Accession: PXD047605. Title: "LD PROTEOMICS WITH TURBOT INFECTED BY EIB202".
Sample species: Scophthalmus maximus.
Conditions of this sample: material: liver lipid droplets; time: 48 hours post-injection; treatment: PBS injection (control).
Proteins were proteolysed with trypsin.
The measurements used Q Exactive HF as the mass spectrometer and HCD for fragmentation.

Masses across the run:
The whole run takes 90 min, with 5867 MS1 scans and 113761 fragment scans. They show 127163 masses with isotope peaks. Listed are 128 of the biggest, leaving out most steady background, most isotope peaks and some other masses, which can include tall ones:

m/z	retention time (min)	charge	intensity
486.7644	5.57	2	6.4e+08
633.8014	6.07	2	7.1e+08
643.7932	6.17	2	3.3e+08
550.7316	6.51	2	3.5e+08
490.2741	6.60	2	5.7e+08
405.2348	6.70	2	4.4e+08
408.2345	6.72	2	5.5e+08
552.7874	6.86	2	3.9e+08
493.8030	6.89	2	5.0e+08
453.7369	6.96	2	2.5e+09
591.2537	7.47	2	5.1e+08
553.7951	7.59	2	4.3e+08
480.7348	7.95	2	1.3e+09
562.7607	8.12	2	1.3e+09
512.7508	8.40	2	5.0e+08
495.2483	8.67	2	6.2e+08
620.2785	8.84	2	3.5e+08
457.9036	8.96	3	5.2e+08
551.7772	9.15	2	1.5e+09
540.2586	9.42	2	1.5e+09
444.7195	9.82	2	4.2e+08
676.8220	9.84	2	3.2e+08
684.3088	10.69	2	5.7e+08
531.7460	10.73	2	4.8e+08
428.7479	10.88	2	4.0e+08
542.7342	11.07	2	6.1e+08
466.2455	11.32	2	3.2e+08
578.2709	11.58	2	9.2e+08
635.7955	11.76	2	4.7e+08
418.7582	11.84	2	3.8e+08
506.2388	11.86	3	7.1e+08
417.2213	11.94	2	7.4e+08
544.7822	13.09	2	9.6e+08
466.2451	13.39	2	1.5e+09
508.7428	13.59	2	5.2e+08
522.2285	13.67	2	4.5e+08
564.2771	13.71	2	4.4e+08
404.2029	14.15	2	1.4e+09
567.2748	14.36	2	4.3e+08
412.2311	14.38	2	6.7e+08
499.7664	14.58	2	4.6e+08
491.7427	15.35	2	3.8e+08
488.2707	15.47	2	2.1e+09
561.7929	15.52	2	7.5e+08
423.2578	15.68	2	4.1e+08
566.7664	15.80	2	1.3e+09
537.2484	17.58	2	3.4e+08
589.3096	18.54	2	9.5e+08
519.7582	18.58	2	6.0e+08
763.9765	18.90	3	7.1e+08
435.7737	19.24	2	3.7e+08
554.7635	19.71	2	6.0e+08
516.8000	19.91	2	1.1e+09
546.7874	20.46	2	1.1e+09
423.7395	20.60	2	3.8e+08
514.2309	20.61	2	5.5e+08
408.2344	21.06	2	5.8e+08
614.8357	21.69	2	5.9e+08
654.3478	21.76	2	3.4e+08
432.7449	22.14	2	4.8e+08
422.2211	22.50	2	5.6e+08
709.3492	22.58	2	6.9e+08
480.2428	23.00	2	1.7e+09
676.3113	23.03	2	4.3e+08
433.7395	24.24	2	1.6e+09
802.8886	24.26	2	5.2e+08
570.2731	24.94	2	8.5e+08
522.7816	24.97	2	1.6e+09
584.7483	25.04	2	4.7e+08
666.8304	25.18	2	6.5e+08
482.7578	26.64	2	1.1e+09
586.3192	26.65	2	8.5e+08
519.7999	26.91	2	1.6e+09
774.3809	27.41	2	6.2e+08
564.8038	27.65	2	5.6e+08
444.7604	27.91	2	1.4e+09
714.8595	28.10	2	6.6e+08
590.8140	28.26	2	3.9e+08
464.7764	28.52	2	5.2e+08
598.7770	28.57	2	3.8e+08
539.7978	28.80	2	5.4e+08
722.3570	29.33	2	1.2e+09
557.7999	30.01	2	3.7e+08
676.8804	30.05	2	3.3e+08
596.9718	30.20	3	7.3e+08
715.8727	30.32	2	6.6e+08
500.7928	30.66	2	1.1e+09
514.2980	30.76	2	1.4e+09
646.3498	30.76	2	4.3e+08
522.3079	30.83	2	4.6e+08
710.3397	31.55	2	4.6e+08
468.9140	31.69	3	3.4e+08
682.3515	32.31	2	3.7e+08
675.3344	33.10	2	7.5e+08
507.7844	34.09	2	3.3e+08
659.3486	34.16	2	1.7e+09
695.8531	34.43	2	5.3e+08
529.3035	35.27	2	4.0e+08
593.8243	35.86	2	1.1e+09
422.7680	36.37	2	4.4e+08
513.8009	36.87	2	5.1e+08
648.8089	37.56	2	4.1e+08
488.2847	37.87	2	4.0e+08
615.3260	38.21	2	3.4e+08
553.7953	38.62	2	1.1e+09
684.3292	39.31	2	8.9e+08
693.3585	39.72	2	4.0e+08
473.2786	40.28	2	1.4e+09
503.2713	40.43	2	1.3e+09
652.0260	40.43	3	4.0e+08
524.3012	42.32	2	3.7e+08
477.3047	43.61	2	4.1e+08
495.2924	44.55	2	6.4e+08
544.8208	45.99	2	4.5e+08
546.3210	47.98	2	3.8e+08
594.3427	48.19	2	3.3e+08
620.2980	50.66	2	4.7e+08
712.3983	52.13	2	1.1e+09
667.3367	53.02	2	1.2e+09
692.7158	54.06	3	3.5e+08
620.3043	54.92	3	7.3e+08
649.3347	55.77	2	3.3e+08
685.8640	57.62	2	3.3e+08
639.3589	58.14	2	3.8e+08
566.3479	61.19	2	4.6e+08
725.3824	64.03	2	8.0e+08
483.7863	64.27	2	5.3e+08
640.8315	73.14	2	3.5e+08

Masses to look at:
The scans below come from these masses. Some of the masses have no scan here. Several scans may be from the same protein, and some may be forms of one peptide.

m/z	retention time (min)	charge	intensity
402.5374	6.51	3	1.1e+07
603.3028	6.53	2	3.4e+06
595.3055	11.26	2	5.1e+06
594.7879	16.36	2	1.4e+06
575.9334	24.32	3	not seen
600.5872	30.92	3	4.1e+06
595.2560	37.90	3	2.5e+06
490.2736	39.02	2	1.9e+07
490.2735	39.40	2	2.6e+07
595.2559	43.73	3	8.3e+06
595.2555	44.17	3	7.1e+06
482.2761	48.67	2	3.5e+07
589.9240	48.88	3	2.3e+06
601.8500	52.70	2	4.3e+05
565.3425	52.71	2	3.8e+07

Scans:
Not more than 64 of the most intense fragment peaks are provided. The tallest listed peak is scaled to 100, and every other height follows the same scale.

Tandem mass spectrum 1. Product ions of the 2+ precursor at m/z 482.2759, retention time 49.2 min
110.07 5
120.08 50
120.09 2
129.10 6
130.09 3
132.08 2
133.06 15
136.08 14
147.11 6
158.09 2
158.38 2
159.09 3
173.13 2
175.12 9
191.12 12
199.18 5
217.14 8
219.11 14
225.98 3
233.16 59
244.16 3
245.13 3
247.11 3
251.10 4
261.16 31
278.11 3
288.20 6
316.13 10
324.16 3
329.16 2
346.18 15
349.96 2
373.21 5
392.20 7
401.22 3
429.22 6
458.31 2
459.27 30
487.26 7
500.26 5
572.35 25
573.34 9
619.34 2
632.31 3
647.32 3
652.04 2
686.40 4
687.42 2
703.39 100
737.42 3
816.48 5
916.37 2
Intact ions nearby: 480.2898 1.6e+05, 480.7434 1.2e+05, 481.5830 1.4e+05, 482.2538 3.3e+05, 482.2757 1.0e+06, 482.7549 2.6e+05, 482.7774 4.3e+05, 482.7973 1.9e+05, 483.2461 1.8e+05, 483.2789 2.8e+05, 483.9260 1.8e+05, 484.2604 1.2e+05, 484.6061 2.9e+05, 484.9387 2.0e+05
Annotated peaks: 175.12 -> y1 +R; 346.18 -> y3 +GN; 459.27 -> y4 +L; 572.35 -> y5 +I; 703.39 -> y6 +M; 816.48 -> y7 +I; 261.16 -> b2 +FI; 392.20 -> b3 +M; 158.09 -> y1-NH3; 329.16 -> y3-NH3; 233.16 -> a2; 217.14 -> int IM-CO; 245.13 -> int IM; 120.08 -> imm F
First choice: FIMILGNR, 99%
Source protein: Annexin (SMAX5B_019011, A0A2U9C6W4)

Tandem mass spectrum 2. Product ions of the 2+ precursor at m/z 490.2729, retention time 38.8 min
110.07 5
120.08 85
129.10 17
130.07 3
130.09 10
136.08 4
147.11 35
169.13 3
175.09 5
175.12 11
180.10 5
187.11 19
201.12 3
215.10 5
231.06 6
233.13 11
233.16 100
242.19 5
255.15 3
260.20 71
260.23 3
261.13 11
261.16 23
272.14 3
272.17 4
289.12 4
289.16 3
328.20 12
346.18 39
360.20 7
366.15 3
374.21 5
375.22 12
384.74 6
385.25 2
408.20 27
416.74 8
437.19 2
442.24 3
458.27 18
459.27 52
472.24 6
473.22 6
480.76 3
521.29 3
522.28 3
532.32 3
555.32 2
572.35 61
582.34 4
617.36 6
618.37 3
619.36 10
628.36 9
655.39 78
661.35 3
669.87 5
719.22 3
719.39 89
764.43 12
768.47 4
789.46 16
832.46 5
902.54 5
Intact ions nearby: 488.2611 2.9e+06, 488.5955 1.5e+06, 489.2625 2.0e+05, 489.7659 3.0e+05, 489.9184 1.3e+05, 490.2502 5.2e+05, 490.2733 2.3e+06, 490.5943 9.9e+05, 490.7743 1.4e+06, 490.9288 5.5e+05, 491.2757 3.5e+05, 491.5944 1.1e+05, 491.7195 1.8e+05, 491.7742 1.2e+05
Relative to scan 1, the neutral mass is about 15.99 Da heavier. The peaks in common include that scan's b2, y1, y3, y4 and y5. Shifted by that mass: scan 1's b3 to 408.20, y6 to 719.39, y7 to 832.46.
Annotated peaks: 175.12 -> y1 +R; 289.16 -> y2 +N; 346.18 -> y3 +G; 459.27 -> y4 +L; 572.35 -> y5 +I; 719.39 -> y6 +M(ox); 360.20 -> y6^2+; 832.46 -> y7 +I; 416.74 -> y7^2+; 261.16 -> b2 +FI; 408.20 -> b3 +M(ox); 272.14 -> y2-NH3; 555.32 -> y5-NH3; 655.39 -> y6-CH4SO; 328.20 -> y6-CH4SO^2+; 768.47 -> y7-CH4SO; 384.74 -> y7-CH4SO^2+; 233.16 -> a2; 458.27 -> precursor-CH4SO^2+; 233.13 -> int IM(ox)-CO; 261.13 -> int IM(ox); 374.21 -> int IM(ox)I; 120.08 -> imm F
First choice: FIM(ox)ILGNR, 99%
Source protein: Annexin (SMAX5B_019011, A0A2U9C6W4)

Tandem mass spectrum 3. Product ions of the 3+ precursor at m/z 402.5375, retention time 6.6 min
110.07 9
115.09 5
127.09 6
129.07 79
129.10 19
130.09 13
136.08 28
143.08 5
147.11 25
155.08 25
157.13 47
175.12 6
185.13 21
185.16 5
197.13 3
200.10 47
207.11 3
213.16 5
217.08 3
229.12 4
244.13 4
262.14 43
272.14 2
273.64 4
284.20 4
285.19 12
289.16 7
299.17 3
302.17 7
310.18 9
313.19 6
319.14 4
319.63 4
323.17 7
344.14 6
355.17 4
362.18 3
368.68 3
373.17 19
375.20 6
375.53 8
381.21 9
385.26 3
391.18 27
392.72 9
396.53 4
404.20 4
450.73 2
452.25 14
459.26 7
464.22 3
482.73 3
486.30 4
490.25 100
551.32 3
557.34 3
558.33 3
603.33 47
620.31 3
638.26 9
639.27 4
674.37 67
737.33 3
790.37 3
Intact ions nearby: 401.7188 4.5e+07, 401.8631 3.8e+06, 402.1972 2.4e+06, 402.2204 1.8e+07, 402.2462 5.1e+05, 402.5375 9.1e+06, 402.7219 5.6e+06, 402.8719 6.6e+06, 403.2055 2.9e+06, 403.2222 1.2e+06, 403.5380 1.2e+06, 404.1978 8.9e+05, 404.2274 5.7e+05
Annotated peaks: 147.11 -> y1 +K; 310.18 -> y2 +Y; 381.21 -> y3 +A; 452.25 -> y4 +A; 551.32 -> y5 +V; 482.73 -> y8^2+ +HEM(ox); 129.10 -> y1-H2O; 130.09 -> y1-NH3; 450.73 -> y8-CH4SO^2+; 362.18 -> b3-NH3; 638.26 -> b5-NH3; 319.14 -> b5-H2O^2+; 319.63 -> b5-NH3^2+; 737.33 -> b6-NH3; 368.68 -> b6-H2O^2+; 404.20 -> b7-H2O^2+; 396.53 -> precursor-H2O^3+; 110.07 -> imm H; 136.08 -> imm Y
First choice: QIHEM(ox)VAAYK, 99%
Source protein: Annexin (SMAX5B_019011, A0A2U9C6W4)
Likely interfering peptide: GAAIVEDK (2+), giving 129.07 -> b2; 200.10 -> b3; 262.14 -> y2; 313.19 -> b4; 391.18 -> y3; 490.25 -> y4; 603.33 -> y5; 674.37 -> y6

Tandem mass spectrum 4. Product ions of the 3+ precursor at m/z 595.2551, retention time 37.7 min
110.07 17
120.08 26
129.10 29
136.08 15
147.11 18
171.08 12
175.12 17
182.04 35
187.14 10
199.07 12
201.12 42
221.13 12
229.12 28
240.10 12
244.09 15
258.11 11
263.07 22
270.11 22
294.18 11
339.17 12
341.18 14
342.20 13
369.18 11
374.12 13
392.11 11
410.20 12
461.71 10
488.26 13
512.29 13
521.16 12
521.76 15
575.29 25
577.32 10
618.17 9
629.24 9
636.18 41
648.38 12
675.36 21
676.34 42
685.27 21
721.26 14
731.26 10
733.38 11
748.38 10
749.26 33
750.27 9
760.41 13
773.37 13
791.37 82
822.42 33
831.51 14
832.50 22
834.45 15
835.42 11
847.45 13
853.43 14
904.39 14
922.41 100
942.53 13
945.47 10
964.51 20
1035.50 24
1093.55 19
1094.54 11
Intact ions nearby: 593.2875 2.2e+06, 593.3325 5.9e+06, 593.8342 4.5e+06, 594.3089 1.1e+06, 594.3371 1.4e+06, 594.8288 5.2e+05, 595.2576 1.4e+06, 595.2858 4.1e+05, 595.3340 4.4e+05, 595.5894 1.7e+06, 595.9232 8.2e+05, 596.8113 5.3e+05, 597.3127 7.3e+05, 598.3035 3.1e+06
Annotated peaks: 147.11 -> y1 +K; 294.18 -> y2 +F; 488.26 -> y4 +GH; 575.29 -> y5 +S; 676.34 -> y6 +T; 791.37 -> y7 +D; 922.41 -> y8 +M; 461.71 -> y8^2+; 1035.50 -> y9 +I; 263.07 -> b2 +DM(ox); 392.11 -> b3 +E; 521.16 -> b4 +E; 636.18 -> b5 +D; 749.26 -> b6 +I; 129.10 -> y1-H2O; 904.39 -> y8-H2O; 199.07 -> b2-CH4SO; 618.17 -> b5-H2O; 685.27 -> b6-CH4SO; 731.26 -> b6-H2O; 201.12 -> int DI-CO; 229.12 -> int DI; 342.20 -> int DII; 374.12 -> int EED; 110.07 -> imm H; 120.08 -> imm F
First choice: DM(ox)EEDIIMDTSGHFK, 99%
Source protein: Annexin (SMAX5B_019011, A0A2U9C6W4)

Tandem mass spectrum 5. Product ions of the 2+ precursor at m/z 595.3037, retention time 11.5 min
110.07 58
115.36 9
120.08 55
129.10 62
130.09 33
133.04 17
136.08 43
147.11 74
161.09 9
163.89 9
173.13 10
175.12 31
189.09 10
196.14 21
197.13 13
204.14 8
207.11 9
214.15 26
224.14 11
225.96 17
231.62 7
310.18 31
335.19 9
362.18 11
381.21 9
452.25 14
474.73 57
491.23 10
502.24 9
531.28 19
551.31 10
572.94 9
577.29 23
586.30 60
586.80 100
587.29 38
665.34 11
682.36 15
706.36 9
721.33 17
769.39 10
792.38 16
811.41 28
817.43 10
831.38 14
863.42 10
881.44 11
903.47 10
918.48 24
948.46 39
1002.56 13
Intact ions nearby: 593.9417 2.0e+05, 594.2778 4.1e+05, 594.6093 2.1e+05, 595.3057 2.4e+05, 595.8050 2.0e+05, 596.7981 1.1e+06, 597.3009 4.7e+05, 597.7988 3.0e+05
Relative to scan 3, the neutral mass is about 16.00 Da lighter. The peaks in common include scan 3's y1, y2, y3, y4 and y5. Shifted by that mass, divided by the ion's charge: scan 3's y8^2+ to 474.73.
Annotated peaks: 147.11 -> y1 +K; 310.18 -> y2 +Y; 381.21 -> y3 +A; 452.25 -> y4 +A; 551.31 -> y5 +V; 682.36 -> y6 +M; 811.41 -> y7 +E; 948.46 -> y8 +H; 474.73 -> y8^2+; 531.28 -> y9^2+ +I; 129.10 -> y1-H2O; 130.09 -> y1-NH3; 665.34 -> y6-NH3; 224.14 -> b2-H2O; 362.18 -> b3-NH3; 491.23 -> b4-NH3; 721.33 -> b6-NH3; 792.38 -> b7-NH3; 863.42 -> b8-NH3; 214.15 -> a2; 586.30 -> precursor-H2O^2+; 586.80 -> precursor-NH3^2+; 110.07 -> imm H; 136.08 -> imm Y
First choice: QIHEMVAAYK, 99%
Source protein: Annexin (SMAX5B_019011, A0A2U9C6W4)

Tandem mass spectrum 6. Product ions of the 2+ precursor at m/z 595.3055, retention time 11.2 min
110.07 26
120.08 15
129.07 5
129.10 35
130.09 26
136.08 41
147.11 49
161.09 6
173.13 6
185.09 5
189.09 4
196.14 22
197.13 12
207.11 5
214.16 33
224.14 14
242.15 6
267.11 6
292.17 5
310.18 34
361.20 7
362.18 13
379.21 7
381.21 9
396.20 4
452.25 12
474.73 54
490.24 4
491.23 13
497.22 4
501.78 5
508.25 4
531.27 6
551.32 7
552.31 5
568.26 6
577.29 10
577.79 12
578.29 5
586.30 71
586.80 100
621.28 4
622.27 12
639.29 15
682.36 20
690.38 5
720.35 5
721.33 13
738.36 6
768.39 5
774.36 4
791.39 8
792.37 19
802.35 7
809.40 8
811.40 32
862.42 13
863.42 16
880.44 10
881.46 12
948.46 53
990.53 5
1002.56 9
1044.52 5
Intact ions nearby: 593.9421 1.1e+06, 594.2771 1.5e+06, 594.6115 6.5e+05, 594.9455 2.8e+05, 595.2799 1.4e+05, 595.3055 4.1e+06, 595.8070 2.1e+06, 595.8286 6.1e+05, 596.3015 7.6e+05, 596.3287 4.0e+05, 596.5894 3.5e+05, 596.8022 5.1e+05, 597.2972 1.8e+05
Same precursor as scan 5 and at about the same time. The peaks in common include scan 5's y3, y4, y5, y6, y7, y8, y8^2+ and y9^2+.
Annotated peaks: 147.11 -> y1 +K; 310.18 -> y2 +Y; 381.21 -> y3 +A; 452.25 -> y4 +A; 551.32 -> y5 +V; 682.36 -> y6 +M; 811.40 -> y7 +E; 948.46 -> y8 +H; 474.73 -> y8^2+; 531.27 -> y9^2+ +I; 242.15 -> b2 +QI; 379.21 -> b3 +H; 508.25 -> b4 +E; 639.29 -> b5 +M; 738.36 -> b6 +V; 809.40 -> b7 +A; 880.44 -> b8 +A; 129.10 -> y1-H2O; 130.09 -> y1-NH3; 292.17 -> y2-H2O; 1044.52 -> y9-NH3; 224.14 -> b2-H2O; 361.20 -> b3-H2O; 362.18 -> b3-NH3; 490.24 -> b4-H2O; 491.23 -> b4-NH3; 621.28 -> b5-H2O; 622.27 -> b5-NH3; 720.35 -> b6-H2O; 721.33 -> b6-NH3; 791.39 -> b7-H2O; 792.37 -> b7-NH3; 396.20 -> b7-H2O^2+; 862.42 -> b8-H2O; 214.16 -> a2; 586.30 -> precursor-H2O^2+; 586.80 -> precursor-NH3^2+; 267.11 -> int HE; 497.22 -> int HEMV; 110.07 -> imm H; 136.08 -> imm Y
First choice: QIHEMVAAYK, 99%
Source protein: Annexin (SMAX5B_019011, A0A2U9C6W4)

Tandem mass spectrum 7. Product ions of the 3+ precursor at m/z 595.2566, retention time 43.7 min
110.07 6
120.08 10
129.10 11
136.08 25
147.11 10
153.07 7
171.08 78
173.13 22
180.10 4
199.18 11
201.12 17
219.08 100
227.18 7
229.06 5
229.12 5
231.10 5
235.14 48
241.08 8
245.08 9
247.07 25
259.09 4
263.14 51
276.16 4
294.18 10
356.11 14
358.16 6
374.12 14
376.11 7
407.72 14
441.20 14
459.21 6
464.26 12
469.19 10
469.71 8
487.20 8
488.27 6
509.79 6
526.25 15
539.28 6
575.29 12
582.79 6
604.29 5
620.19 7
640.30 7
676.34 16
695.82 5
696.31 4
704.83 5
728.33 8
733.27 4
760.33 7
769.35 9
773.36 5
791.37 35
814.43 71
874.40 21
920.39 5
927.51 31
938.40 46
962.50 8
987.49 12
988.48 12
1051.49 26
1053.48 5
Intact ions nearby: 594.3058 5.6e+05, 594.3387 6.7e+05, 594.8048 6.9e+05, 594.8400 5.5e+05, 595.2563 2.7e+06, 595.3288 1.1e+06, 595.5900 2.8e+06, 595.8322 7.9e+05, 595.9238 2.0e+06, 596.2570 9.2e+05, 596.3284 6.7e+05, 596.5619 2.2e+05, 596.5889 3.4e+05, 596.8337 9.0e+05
The same precursor as scan 4, but 6 min later. A modification may sit on another residue here, which would move the fragments between the two sites. Recurring here: that scan's y1, y2, y5, y6 and y7.
Annotated peaks: 147.11 -> y1 +K; 294.18 -> y2 +F; 575.29 -> y5 +SGH; 676.34 -> y6 +T; 791.37 -> y7 +D; 938.40 -> y8 +M(ox); 469.71 -> y8^2+; 1051.49 -> y9 +I; 526.25 -> y9^2+; 582.79 -> y10^2+ +I; 704.83 -> y12^2+ +ED; 769.35 -> y13^2+ +E; 247.07 -> b2 +DM; 620.19 -> b5 +EED; 733.27 -> b6 +I; 129.10 -> y1-H2O; 773.36 -> y7-H2O; 874.40 -> y8-CH4SO; 920.39 -> y8-H2O; 987.49 -> y9-CH4SO; 695.82 -> y12-H2O^2+; 696.31 -> y12-NH3^2+; 229.06 -> b2-H2O; 219.08 -> a2; 356.11 -> int EED-H2O; 358.16 -> int EDI; 374.12 -> int EED; 487.20 -> int EEDI; 110.07 -> imm H; 120.08 -> imm F; 988.48 -> y9-CH4SO isotope
First choice: DMEEDIIM(ox)DTSGHFK, 99%
Source protein: Annexin (SMAX5B_019011, A0A2U9C6W4)

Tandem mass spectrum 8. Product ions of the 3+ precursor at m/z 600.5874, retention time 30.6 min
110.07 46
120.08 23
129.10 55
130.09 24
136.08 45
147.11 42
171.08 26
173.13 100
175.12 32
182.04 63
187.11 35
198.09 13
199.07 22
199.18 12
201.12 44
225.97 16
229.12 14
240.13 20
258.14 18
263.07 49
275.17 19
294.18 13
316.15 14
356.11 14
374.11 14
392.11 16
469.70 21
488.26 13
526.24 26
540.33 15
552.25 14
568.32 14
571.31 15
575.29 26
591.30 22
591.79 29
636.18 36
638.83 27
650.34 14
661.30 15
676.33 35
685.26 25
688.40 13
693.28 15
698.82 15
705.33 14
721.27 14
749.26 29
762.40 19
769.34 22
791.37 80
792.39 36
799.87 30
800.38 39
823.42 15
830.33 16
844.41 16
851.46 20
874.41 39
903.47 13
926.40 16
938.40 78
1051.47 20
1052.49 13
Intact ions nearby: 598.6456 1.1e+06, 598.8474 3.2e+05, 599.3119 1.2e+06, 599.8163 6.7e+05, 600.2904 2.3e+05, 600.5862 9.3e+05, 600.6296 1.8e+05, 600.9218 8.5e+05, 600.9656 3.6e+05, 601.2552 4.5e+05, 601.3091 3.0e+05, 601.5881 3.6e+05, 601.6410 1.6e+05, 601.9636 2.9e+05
Relative to scan 7, the neutral mass is about 15.99 Da heavier. Recurring here: that scan's y5, y6, y7, y8, y8^2+, y9, y9^2+ and y13^2+. Shifted by that mass: scan 7's b2 to 263.07, b5 to 636.18, b6 to 749.26.
Annotated peaks: 147.11 -> y1 +K; 294.18 -> y2 +F; 488.26 -> y4 +GH; 575.29 -> y5 +S; 676.33 -> y6 +T; 791.37 -> y7 +D; 938.40 -> y8 +M(ox); 469.70 -> y8^2+; 1051.47 -> y9 +I; 526.24 -> y9^2+; 769.34 -> y13^2+; 263.07 -> b2 +DM(ox); 392.11 -> b3 +E; 636.18 -> b5 +ED; 749.26 -> b6 +I; 129.10 -> y1-H2O; 130.09 -> y1-NH3; 874.41 -> y8-CH4SO; 199.07 -> b2-CH4SO; 685.26 -> b6-CH4SO; 721.27 -> a6; 356.11 -> int EED-H2O; 374.11 -> int EED; 110.07 -> imm H; 120.08 -> imm F
First choice: DM(ox)EEDIIM(ox)DTSGHFK, 99%
Source protein: Annexin (SMAX5B_019011, A0A2U9C6W4)

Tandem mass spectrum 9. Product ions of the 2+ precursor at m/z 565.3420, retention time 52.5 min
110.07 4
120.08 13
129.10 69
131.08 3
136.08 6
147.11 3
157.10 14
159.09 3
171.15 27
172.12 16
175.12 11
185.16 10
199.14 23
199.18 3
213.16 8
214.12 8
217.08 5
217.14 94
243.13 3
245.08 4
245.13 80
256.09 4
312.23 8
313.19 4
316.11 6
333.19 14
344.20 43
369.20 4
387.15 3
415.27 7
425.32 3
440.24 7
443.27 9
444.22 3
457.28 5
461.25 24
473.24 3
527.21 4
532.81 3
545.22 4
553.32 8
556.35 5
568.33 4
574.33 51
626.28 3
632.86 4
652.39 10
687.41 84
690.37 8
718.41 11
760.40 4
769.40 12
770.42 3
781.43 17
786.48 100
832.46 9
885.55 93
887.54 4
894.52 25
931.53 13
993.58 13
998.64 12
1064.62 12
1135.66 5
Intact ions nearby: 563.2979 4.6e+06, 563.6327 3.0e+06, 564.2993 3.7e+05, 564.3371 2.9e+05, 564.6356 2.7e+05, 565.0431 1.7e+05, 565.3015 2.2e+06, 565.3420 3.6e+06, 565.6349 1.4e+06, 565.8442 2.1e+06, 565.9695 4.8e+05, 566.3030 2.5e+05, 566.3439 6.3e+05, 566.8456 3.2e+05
Annotated peaks: 175.12 -> y1 +R; 333.19 -> y3 +GT; 461.25 -> y4 +Q; 574.33 -> y5 +L; 687.41 -> y6 +L; 786.48 -> y7 +V; 885.55 -> y8 +V; 998.64 -> y9 +L; 245.13 -> b2 +ML; 344.20 -> b3 +V; 443.27 -> b4 +V; 556.35 -> b5 +L; 444.22 -> y4-NH3; 217.14 -> a2; 415.27 -> a4; 171.15 -> int VV-CO; 185.16 -> int LV-CO; 199.14 -> int VV; 213.16 -> int LV; 312.23 -> int LVV; 425.32 -> int LVVL
First choice: MLVVLLQGTR, 99%
Source protein: Annexin (SMAX5B_019011, A0A2U9C6W4)

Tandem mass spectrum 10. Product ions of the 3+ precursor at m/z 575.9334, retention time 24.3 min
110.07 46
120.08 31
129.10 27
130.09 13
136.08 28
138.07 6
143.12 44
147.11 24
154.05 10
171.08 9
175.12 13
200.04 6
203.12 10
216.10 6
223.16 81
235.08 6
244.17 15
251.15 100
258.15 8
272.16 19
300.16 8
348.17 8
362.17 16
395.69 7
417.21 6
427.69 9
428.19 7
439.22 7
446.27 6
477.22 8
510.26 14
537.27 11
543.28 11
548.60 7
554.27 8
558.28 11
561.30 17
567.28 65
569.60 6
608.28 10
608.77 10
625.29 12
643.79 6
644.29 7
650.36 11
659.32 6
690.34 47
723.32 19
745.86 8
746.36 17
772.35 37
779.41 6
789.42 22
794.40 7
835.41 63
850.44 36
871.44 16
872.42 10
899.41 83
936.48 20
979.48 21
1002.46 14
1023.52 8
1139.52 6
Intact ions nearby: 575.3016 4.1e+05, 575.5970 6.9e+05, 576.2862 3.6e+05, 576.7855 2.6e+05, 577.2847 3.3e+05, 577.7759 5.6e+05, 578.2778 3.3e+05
Annotated peaks: 147.11 -> y1 +K; 439.22 -> y3 +YE; 510.26 -> y4 +A; 625.29 -> y5 +D; 772.35 -> y6 +F; 1002.46 -> y8 +MV; 1139.52 -> y9 +H; 745.86 -> y12^2+ +THL; 235.08 -> b2 +SM(ox); 723.32 -> b6; 362.17 -> b6^2+; 427.69 -> b7^2+ +M; 477.22 -> b8^2+ +V; 643.79 -> b11^2+ +FDA; 129.10 -> y1-H2O; 130.09 -> y1-NH3; 258.15 -> y2-H2O; 171.08 -> b2-CH4SO; 554.27 -> precursor-CH4SO^3+; 569.60 -> precursor-H2O^3+; 110.07 -> imm H; 120.08 -> imm F; 136.08 -> imm Y; 644.29 -> b11^2+ isotope; 746.36 -> y12^2+ isotope
First choice: SM(ox)THLHMVFDAYEK selected as M+1, 99%
Source protein: Annexin (SMAX5B_019011, A0A2U9C6W4)

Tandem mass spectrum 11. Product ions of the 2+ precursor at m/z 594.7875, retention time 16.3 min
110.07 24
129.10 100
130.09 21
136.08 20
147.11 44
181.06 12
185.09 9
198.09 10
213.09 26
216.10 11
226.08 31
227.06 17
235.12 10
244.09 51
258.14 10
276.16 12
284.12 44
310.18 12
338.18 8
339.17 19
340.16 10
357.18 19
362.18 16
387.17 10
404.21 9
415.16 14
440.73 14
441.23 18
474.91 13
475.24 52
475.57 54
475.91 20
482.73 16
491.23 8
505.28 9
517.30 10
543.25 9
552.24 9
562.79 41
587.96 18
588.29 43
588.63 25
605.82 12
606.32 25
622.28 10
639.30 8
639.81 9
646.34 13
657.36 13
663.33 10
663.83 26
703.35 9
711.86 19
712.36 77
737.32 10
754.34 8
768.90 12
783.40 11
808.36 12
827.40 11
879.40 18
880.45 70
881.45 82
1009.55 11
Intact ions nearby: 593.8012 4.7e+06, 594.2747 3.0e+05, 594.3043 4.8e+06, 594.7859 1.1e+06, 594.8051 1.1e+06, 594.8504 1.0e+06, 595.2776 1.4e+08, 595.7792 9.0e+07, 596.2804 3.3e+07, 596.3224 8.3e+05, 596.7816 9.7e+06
Relative to scan 3, this peptide measures about 17.03 Da lighter. The peaks in common include that scan's y1, y2 and y8^2+.
Annotated peaks: 147.11 -> y1 +K; 310.18 -> y2 +Y; 827.40 -> y7; 482.73 -> y8^2+ +H; 362.18 -> b3 +(pyro)-QIH; 491.23 -> b4 +E; 737.32 -> b6 +M(ox)V; 808.36 -> b7 +A; 879.40 -> b8 +A; 129.10 -> y1-H2O; 130.09 -> y1-NH3; 562.79 -> precursor-CH4SO^2+; 110.07 -> imm H; 136.08 -> imm Y
First choice: (pyro)-QIHEM(ox)VAAYK, 99%
Source protein: Annexin (SMAX5B_019011, A0A2U9C6W4)
Likely interfering peptide: QDLPDAMKPHEIQEK (3+), giving 244.09 -> b2; 276.16 -> y2; 357.18 -> b3; 404.21 -> y3; 517.30 -> y4; 646.34 -> y5; 783.40 -> y6; 880.45 -> y7

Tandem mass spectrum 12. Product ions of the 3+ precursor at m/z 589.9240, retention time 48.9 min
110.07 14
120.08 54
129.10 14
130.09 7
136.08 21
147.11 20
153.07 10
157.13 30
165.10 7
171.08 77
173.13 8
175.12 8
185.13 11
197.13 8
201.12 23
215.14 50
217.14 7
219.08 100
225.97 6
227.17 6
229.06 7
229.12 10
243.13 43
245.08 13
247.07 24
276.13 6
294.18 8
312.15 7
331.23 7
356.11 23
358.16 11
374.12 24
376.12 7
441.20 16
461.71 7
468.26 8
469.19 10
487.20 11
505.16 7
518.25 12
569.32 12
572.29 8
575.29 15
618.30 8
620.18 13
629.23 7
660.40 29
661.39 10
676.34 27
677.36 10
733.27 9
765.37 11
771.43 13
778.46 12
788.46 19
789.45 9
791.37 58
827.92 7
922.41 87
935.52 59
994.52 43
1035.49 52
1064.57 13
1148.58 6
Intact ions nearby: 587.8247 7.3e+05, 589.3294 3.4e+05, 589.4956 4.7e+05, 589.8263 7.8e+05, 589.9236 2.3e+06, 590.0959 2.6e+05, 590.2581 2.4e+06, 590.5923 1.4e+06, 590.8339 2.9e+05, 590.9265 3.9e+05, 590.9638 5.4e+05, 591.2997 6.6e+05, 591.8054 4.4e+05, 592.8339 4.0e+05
Compared with scan 4, this peptide measures about 15.99 Da lighter. Shared peaks include that scan's y1, y2, y5, y6, y7, y8, y8^2+ and y9. Moved by the same mass: that scan's b2 to 247.07, b3 to 376.12, b4 to 505.16, b5 to 620.18, b6 to 733.27.
Annotated peaks: 147.11 -> y1 +K; 294.18 -> y2 +F; 575.29 -> y5 +SGH; 676.34 -> y6 +T; 791.37 -> y7 +D; 922.41 -> y8 +M; 461.71 -> y8^2+; 1035.49 -> y9 +I; 518.25 -> y9^2+; 1148.58 -> y10 +I; 247.07 -> b2 +DM; 376.12 -> b3 +E; 505.16 -> b4 +E; 620.18 -> b5 +D; 733.27 -> b6 +I; 129.10 -> y1-H2O; 130.09 -> y1-NH3; 229.06 -> b2-H2O; 219.08 -> a2; 201.12 -> int DI-CO; 227.17 -> int II; 229.12 -> int DI; 245.08 -> int ED; 356.11 -> int EED-H2O; 358.16 -> int EDI; 374.12 -> int EED; 487.20 -> int EEDI; 110.07 -> imm H; 120.08 -> imm F
First choice: DMEEDIIMDTSGHFK, 99%
Source protein: Annexin (SMAX5B_019011, A0A2U9C6W4)
Likely interfering peptide: LEFQSLEALK (2+), giving 243.13 -> b2; 331.23 -> y3; 660.40 -> y6; 788.46 -> y7; 935.52 -> y8; 1064.57 -> y9

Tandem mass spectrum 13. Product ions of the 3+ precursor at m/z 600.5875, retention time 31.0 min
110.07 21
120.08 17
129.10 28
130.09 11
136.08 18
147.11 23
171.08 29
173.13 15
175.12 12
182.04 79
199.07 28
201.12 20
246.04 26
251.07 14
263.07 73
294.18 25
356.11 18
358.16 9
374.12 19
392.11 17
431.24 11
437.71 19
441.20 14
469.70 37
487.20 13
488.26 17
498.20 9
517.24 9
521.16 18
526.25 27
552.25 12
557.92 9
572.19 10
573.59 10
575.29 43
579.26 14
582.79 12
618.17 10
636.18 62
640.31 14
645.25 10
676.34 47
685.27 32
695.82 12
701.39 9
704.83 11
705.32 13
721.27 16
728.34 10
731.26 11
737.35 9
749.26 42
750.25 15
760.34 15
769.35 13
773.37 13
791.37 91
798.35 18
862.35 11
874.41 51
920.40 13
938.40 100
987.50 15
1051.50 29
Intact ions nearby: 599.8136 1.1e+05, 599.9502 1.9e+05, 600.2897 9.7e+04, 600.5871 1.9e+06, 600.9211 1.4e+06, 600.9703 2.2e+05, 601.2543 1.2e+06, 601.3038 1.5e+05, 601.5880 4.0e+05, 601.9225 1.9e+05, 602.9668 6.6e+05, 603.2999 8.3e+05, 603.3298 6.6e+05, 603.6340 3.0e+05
The same precursor as scan 8 and at about the same time. The peaks in common include scan 8's y4, y5, y6, y7, y8, y8^2+, y9^2+ and y13^2+.
Annotated peaks: 147.11 -> y1 +K; 294.18 -> y2 +F; 431.24 -> y3 +H; 488.26 -> y4 +G; 575.29 -> y5 +S; 676.34 -> y6 +T; 791.37 -> y7 +D; 938.40 -> y8 +M(ox); 469.70 -> y8^2+; 1051.50 -> y9 +I; 526.25 -> y9^2+; 582.79 -> y10^2+ +I; 640.31 -> y11^2+ +D; 704.83 -> y12^2+ +E; 769.35 -> y13^2+ +E; 263.07 -> b2 +DM(ox); 392.11 -> b3 +E; 521.16 -> b4 +E; 636.18 -> b5 +D; 749.26 -> b6 +I; 862.35 -> b7 +I; 129.10 -> y1-H2O; 130.09 -> y1-NH3; 874.41 -> y8-CH4SO; 920.40 -> y8-H2O; 437.71 -> y8-CH4SO^2+; 517.24 -> y9-H2O^2+; 695.82 -> y12-H2O^2+; 737.35 -> y13-CH4SO^2+; 760.34 -> y13-H2O^2+; 199.07 -> b2-CH4SO; 572.19 -> b5-CH4SO; 618.17 -> b5-H2O; 685.27 -> b6-CH4SO; 731.26 -> b6-H2O; 798.35 -> b7-CH4SO; 721.27 -> a6; 579.26 -> precursor-CH4SO^3+; 356.11 -> int EED-H2O; 358.16 -> int EDI; 374.12 -> int EED; 487.20 -> int EEDI; 110.07 -> imm H; 120.08 -> imm F; 705.32 -> y12^2+ isotope
First choice: DM(ox)EEDIIM(ox)DTSGHFK, 99%
Source protein: Annexin (SMAX5B_019011, A0A2U9C6W4)

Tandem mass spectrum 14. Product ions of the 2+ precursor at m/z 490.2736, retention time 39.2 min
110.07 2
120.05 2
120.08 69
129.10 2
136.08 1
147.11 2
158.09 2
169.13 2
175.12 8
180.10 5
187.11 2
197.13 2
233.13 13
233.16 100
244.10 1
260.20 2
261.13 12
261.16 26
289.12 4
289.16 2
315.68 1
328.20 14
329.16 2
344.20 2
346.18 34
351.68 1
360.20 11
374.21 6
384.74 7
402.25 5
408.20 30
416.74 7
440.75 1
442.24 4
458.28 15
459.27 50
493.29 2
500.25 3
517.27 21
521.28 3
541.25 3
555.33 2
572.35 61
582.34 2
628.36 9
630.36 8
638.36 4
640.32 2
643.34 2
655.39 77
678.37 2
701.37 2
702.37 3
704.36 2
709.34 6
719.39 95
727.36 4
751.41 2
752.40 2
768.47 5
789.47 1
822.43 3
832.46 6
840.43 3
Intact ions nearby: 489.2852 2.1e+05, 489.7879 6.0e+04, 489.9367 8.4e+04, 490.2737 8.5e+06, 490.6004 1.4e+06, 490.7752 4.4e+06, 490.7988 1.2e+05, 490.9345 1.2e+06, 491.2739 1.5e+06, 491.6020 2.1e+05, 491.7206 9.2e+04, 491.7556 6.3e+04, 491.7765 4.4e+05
The same precursor as scan 2 and at about the same time. Shared peaks include that scan's y1, y2, y3, y4, y5, y6, y6^2+ and y7^2+.
Annotated peaks: 175.12 -> y1 +R; 289.16 -> y2 +N; 346.18 -> y3 +G; 459.27 -> y4 +L; 572.35 -> y5 +I; 719.39 -> y6 +M(ox); 360.20 -> y6^2+; 416.74 -> y7^2+ +I; 261.16 -> b2 +FI; 408.20 -> b3 +M(ox); 521.28 -> b4 +I; 158.09 -> y1-NH3; 329.16 -> y3-NH3; 442.24 -> y4-NH3; 555.33 -> y5-NH3; 655.39 -> y6-CH4SO; 702.37 -> y6-NH3; 328.20 -> y6-CH4SO^2+; 351.68 -> y6-NH3^2+; 768.47 -> y7-CH4SO; 384.74 -> y7-CH4SO^2+; 344.20 -> b3-CH4SO; 233.16 -> a2; 493.29 -> a4; 458.28 -> precursor-CH4SO^2+; 233.13 -> int IM(ox)-CO; 261.13 -> int IM(ox); 374.21 -> int IM(ox)I; 120.08 -> imm F
First choice: FIM(ox)ILGNR, 99%
Source protein: Annexin (SMAX5B_019011, A0A2U9C6W4)

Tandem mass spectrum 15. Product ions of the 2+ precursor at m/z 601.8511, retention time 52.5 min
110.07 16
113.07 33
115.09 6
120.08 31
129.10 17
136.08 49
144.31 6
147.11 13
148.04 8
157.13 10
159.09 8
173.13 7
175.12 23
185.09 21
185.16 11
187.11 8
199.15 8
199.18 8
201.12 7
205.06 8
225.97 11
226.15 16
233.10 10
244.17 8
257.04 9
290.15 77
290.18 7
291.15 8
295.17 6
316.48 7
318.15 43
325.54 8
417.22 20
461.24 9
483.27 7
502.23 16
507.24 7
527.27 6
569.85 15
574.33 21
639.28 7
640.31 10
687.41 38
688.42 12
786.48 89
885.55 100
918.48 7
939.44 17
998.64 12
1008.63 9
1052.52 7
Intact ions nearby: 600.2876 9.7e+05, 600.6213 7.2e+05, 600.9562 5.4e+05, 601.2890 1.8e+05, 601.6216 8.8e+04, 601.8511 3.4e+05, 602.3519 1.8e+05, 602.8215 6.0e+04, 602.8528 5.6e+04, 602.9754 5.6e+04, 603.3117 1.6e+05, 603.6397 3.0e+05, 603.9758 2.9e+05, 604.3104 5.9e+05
Relative to scan 9, the neutral mass is about 73.02 Da heavier. Recurring here: scan 9's y1, y4, y5, y6, y7, y8 and y9. Shifted by that mass: that scan's b2 to 318.15, b3 to 417.22.
Annotated peaks: 175.12 -> y1 +R; 461.24 -> y4 +QGT; 574.33 -> y5 +L; 687.41 -> y6 +L; 786.48 -> y7 +V; 885.55 -> y8 +V; 998.64 -> y9 +L; 205.06 -> b1 +(cam)-M(ox); 318.15 -> b2 +L; 417.22 -> b3 +V; 290.15 -> a2; 569.85 -> precursor-CH4SO^2+; 199.15 -> int VV
First choice: (cam)-M(ox)LVVLLQGTR, 90%
Source protein: Annexin (SMAX5B_019011, A0A2U9C6W4)

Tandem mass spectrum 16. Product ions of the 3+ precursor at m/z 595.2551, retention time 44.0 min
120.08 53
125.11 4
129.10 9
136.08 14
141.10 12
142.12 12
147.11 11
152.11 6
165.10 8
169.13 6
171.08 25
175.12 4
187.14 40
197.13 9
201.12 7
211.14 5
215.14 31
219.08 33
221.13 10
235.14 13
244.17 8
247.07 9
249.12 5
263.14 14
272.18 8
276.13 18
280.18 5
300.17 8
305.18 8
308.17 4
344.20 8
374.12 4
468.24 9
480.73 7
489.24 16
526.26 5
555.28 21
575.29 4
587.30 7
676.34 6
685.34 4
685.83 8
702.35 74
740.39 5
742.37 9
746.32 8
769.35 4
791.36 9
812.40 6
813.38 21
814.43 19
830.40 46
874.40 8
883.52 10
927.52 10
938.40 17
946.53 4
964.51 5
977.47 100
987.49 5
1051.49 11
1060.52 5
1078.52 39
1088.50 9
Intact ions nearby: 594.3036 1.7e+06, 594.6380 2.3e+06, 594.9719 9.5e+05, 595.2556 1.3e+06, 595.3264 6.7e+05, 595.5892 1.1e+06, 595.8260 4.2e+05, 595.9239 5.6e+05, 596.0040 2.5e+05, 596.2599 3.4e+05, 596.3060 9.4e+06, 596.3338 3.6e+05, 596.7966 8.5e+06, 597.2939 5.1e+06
The same precursor as scan 4, but 6 min later. A modification may sit on another residue here, which would move the fragments between the two sites. The peaks in common include that scan's y1, y5, y6 and y7.
Annotated peaks: 147.11 -> y1 +K; 575.29 -> y5; 676.34 -> y6 +T; 791.36 -> y7 +D; 938.40 -> y8 +M(ox); 1051.49 -> y9 +I; 526.26 -> y9^2+; 769.35 -> y13^2+; 247.07 -> b2 +DM; 129.10 -> y1-H2O; 874.40 -> y8-CH4SO; 987.49 -> y9-CH4SO; 219.08 -> a2; 120.08 -> imm F
First choice: DMEEDIIM(ox)DTSGHFK, 99%
Source protein: Annexin (SMAX5B_019011, A0A2U9C6W4)

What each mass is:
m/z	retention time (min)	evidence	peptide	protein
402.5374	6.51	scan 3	QIHEM(ox)VAAYK	Annexin (A0A2U9C6W4)
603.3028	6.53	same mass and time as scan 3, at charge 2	QIHEM(ox)VAAYK	Annexin (A0A2U9C6W4)
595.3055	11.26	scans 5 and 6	QIHEMVAAYK	Annexin (A0A2U9C6W4)
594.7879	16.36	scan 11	(pyro)-QIHEM(ox)VAAYK	Annexin (A0A2U9C6W4)
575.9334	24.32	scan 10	SM(ox)THLHMVFDAYEK selected as M+1	Annexin (A0A2U9C6W4)
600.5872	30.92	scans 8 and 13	DM(ox)EEDIIM(ox)DTSGHFK	Annexin (A0A2U9C6W4)
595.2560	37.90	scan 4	DM(ox)EEDIIMDTSGHFK	Annexin (A0A2U9C6W4)
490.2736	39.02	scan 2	FIM(ox)ILGNR	Annexin (A0A2U9C6W4)
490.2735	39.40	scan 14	FIM(ox)ILGNR	Annexin (A0A2U9C6W4)
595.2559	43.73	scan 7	DMEEDIIM(ox)DTSGHFK	Annexin (A0A2U9C6W4)
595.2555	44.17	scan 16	DMEEDIIM(ox)DTSGHFK	Annexin (A0A2U9C6W4)
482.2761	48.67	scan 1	FIMILGNR	Annexin (A0A2U9C6W4)
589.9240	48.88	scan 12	DMEEDIIMDTSGHFK	Annexin (A0A2U9C6W4)
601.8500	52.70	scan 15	(cam)-M(ox)LVVLLQGTR	Annexin (A0A2U9C6W4)
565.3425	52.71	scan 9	MLVVLLQGTR	Annexin (A0A2U9C6W4)

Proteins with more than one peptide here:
- Scans 1, 2, 3, 4, 5, 6, 7, 8, 9, 10, 11, 12, 13, 14, 15 and 16: 5 peptides of Annexin (SMAX5B_019011, A0A2U9C6W4). These scans cover residues 119-128, 134-148, 150-159 and 192-213 of its 660 residues.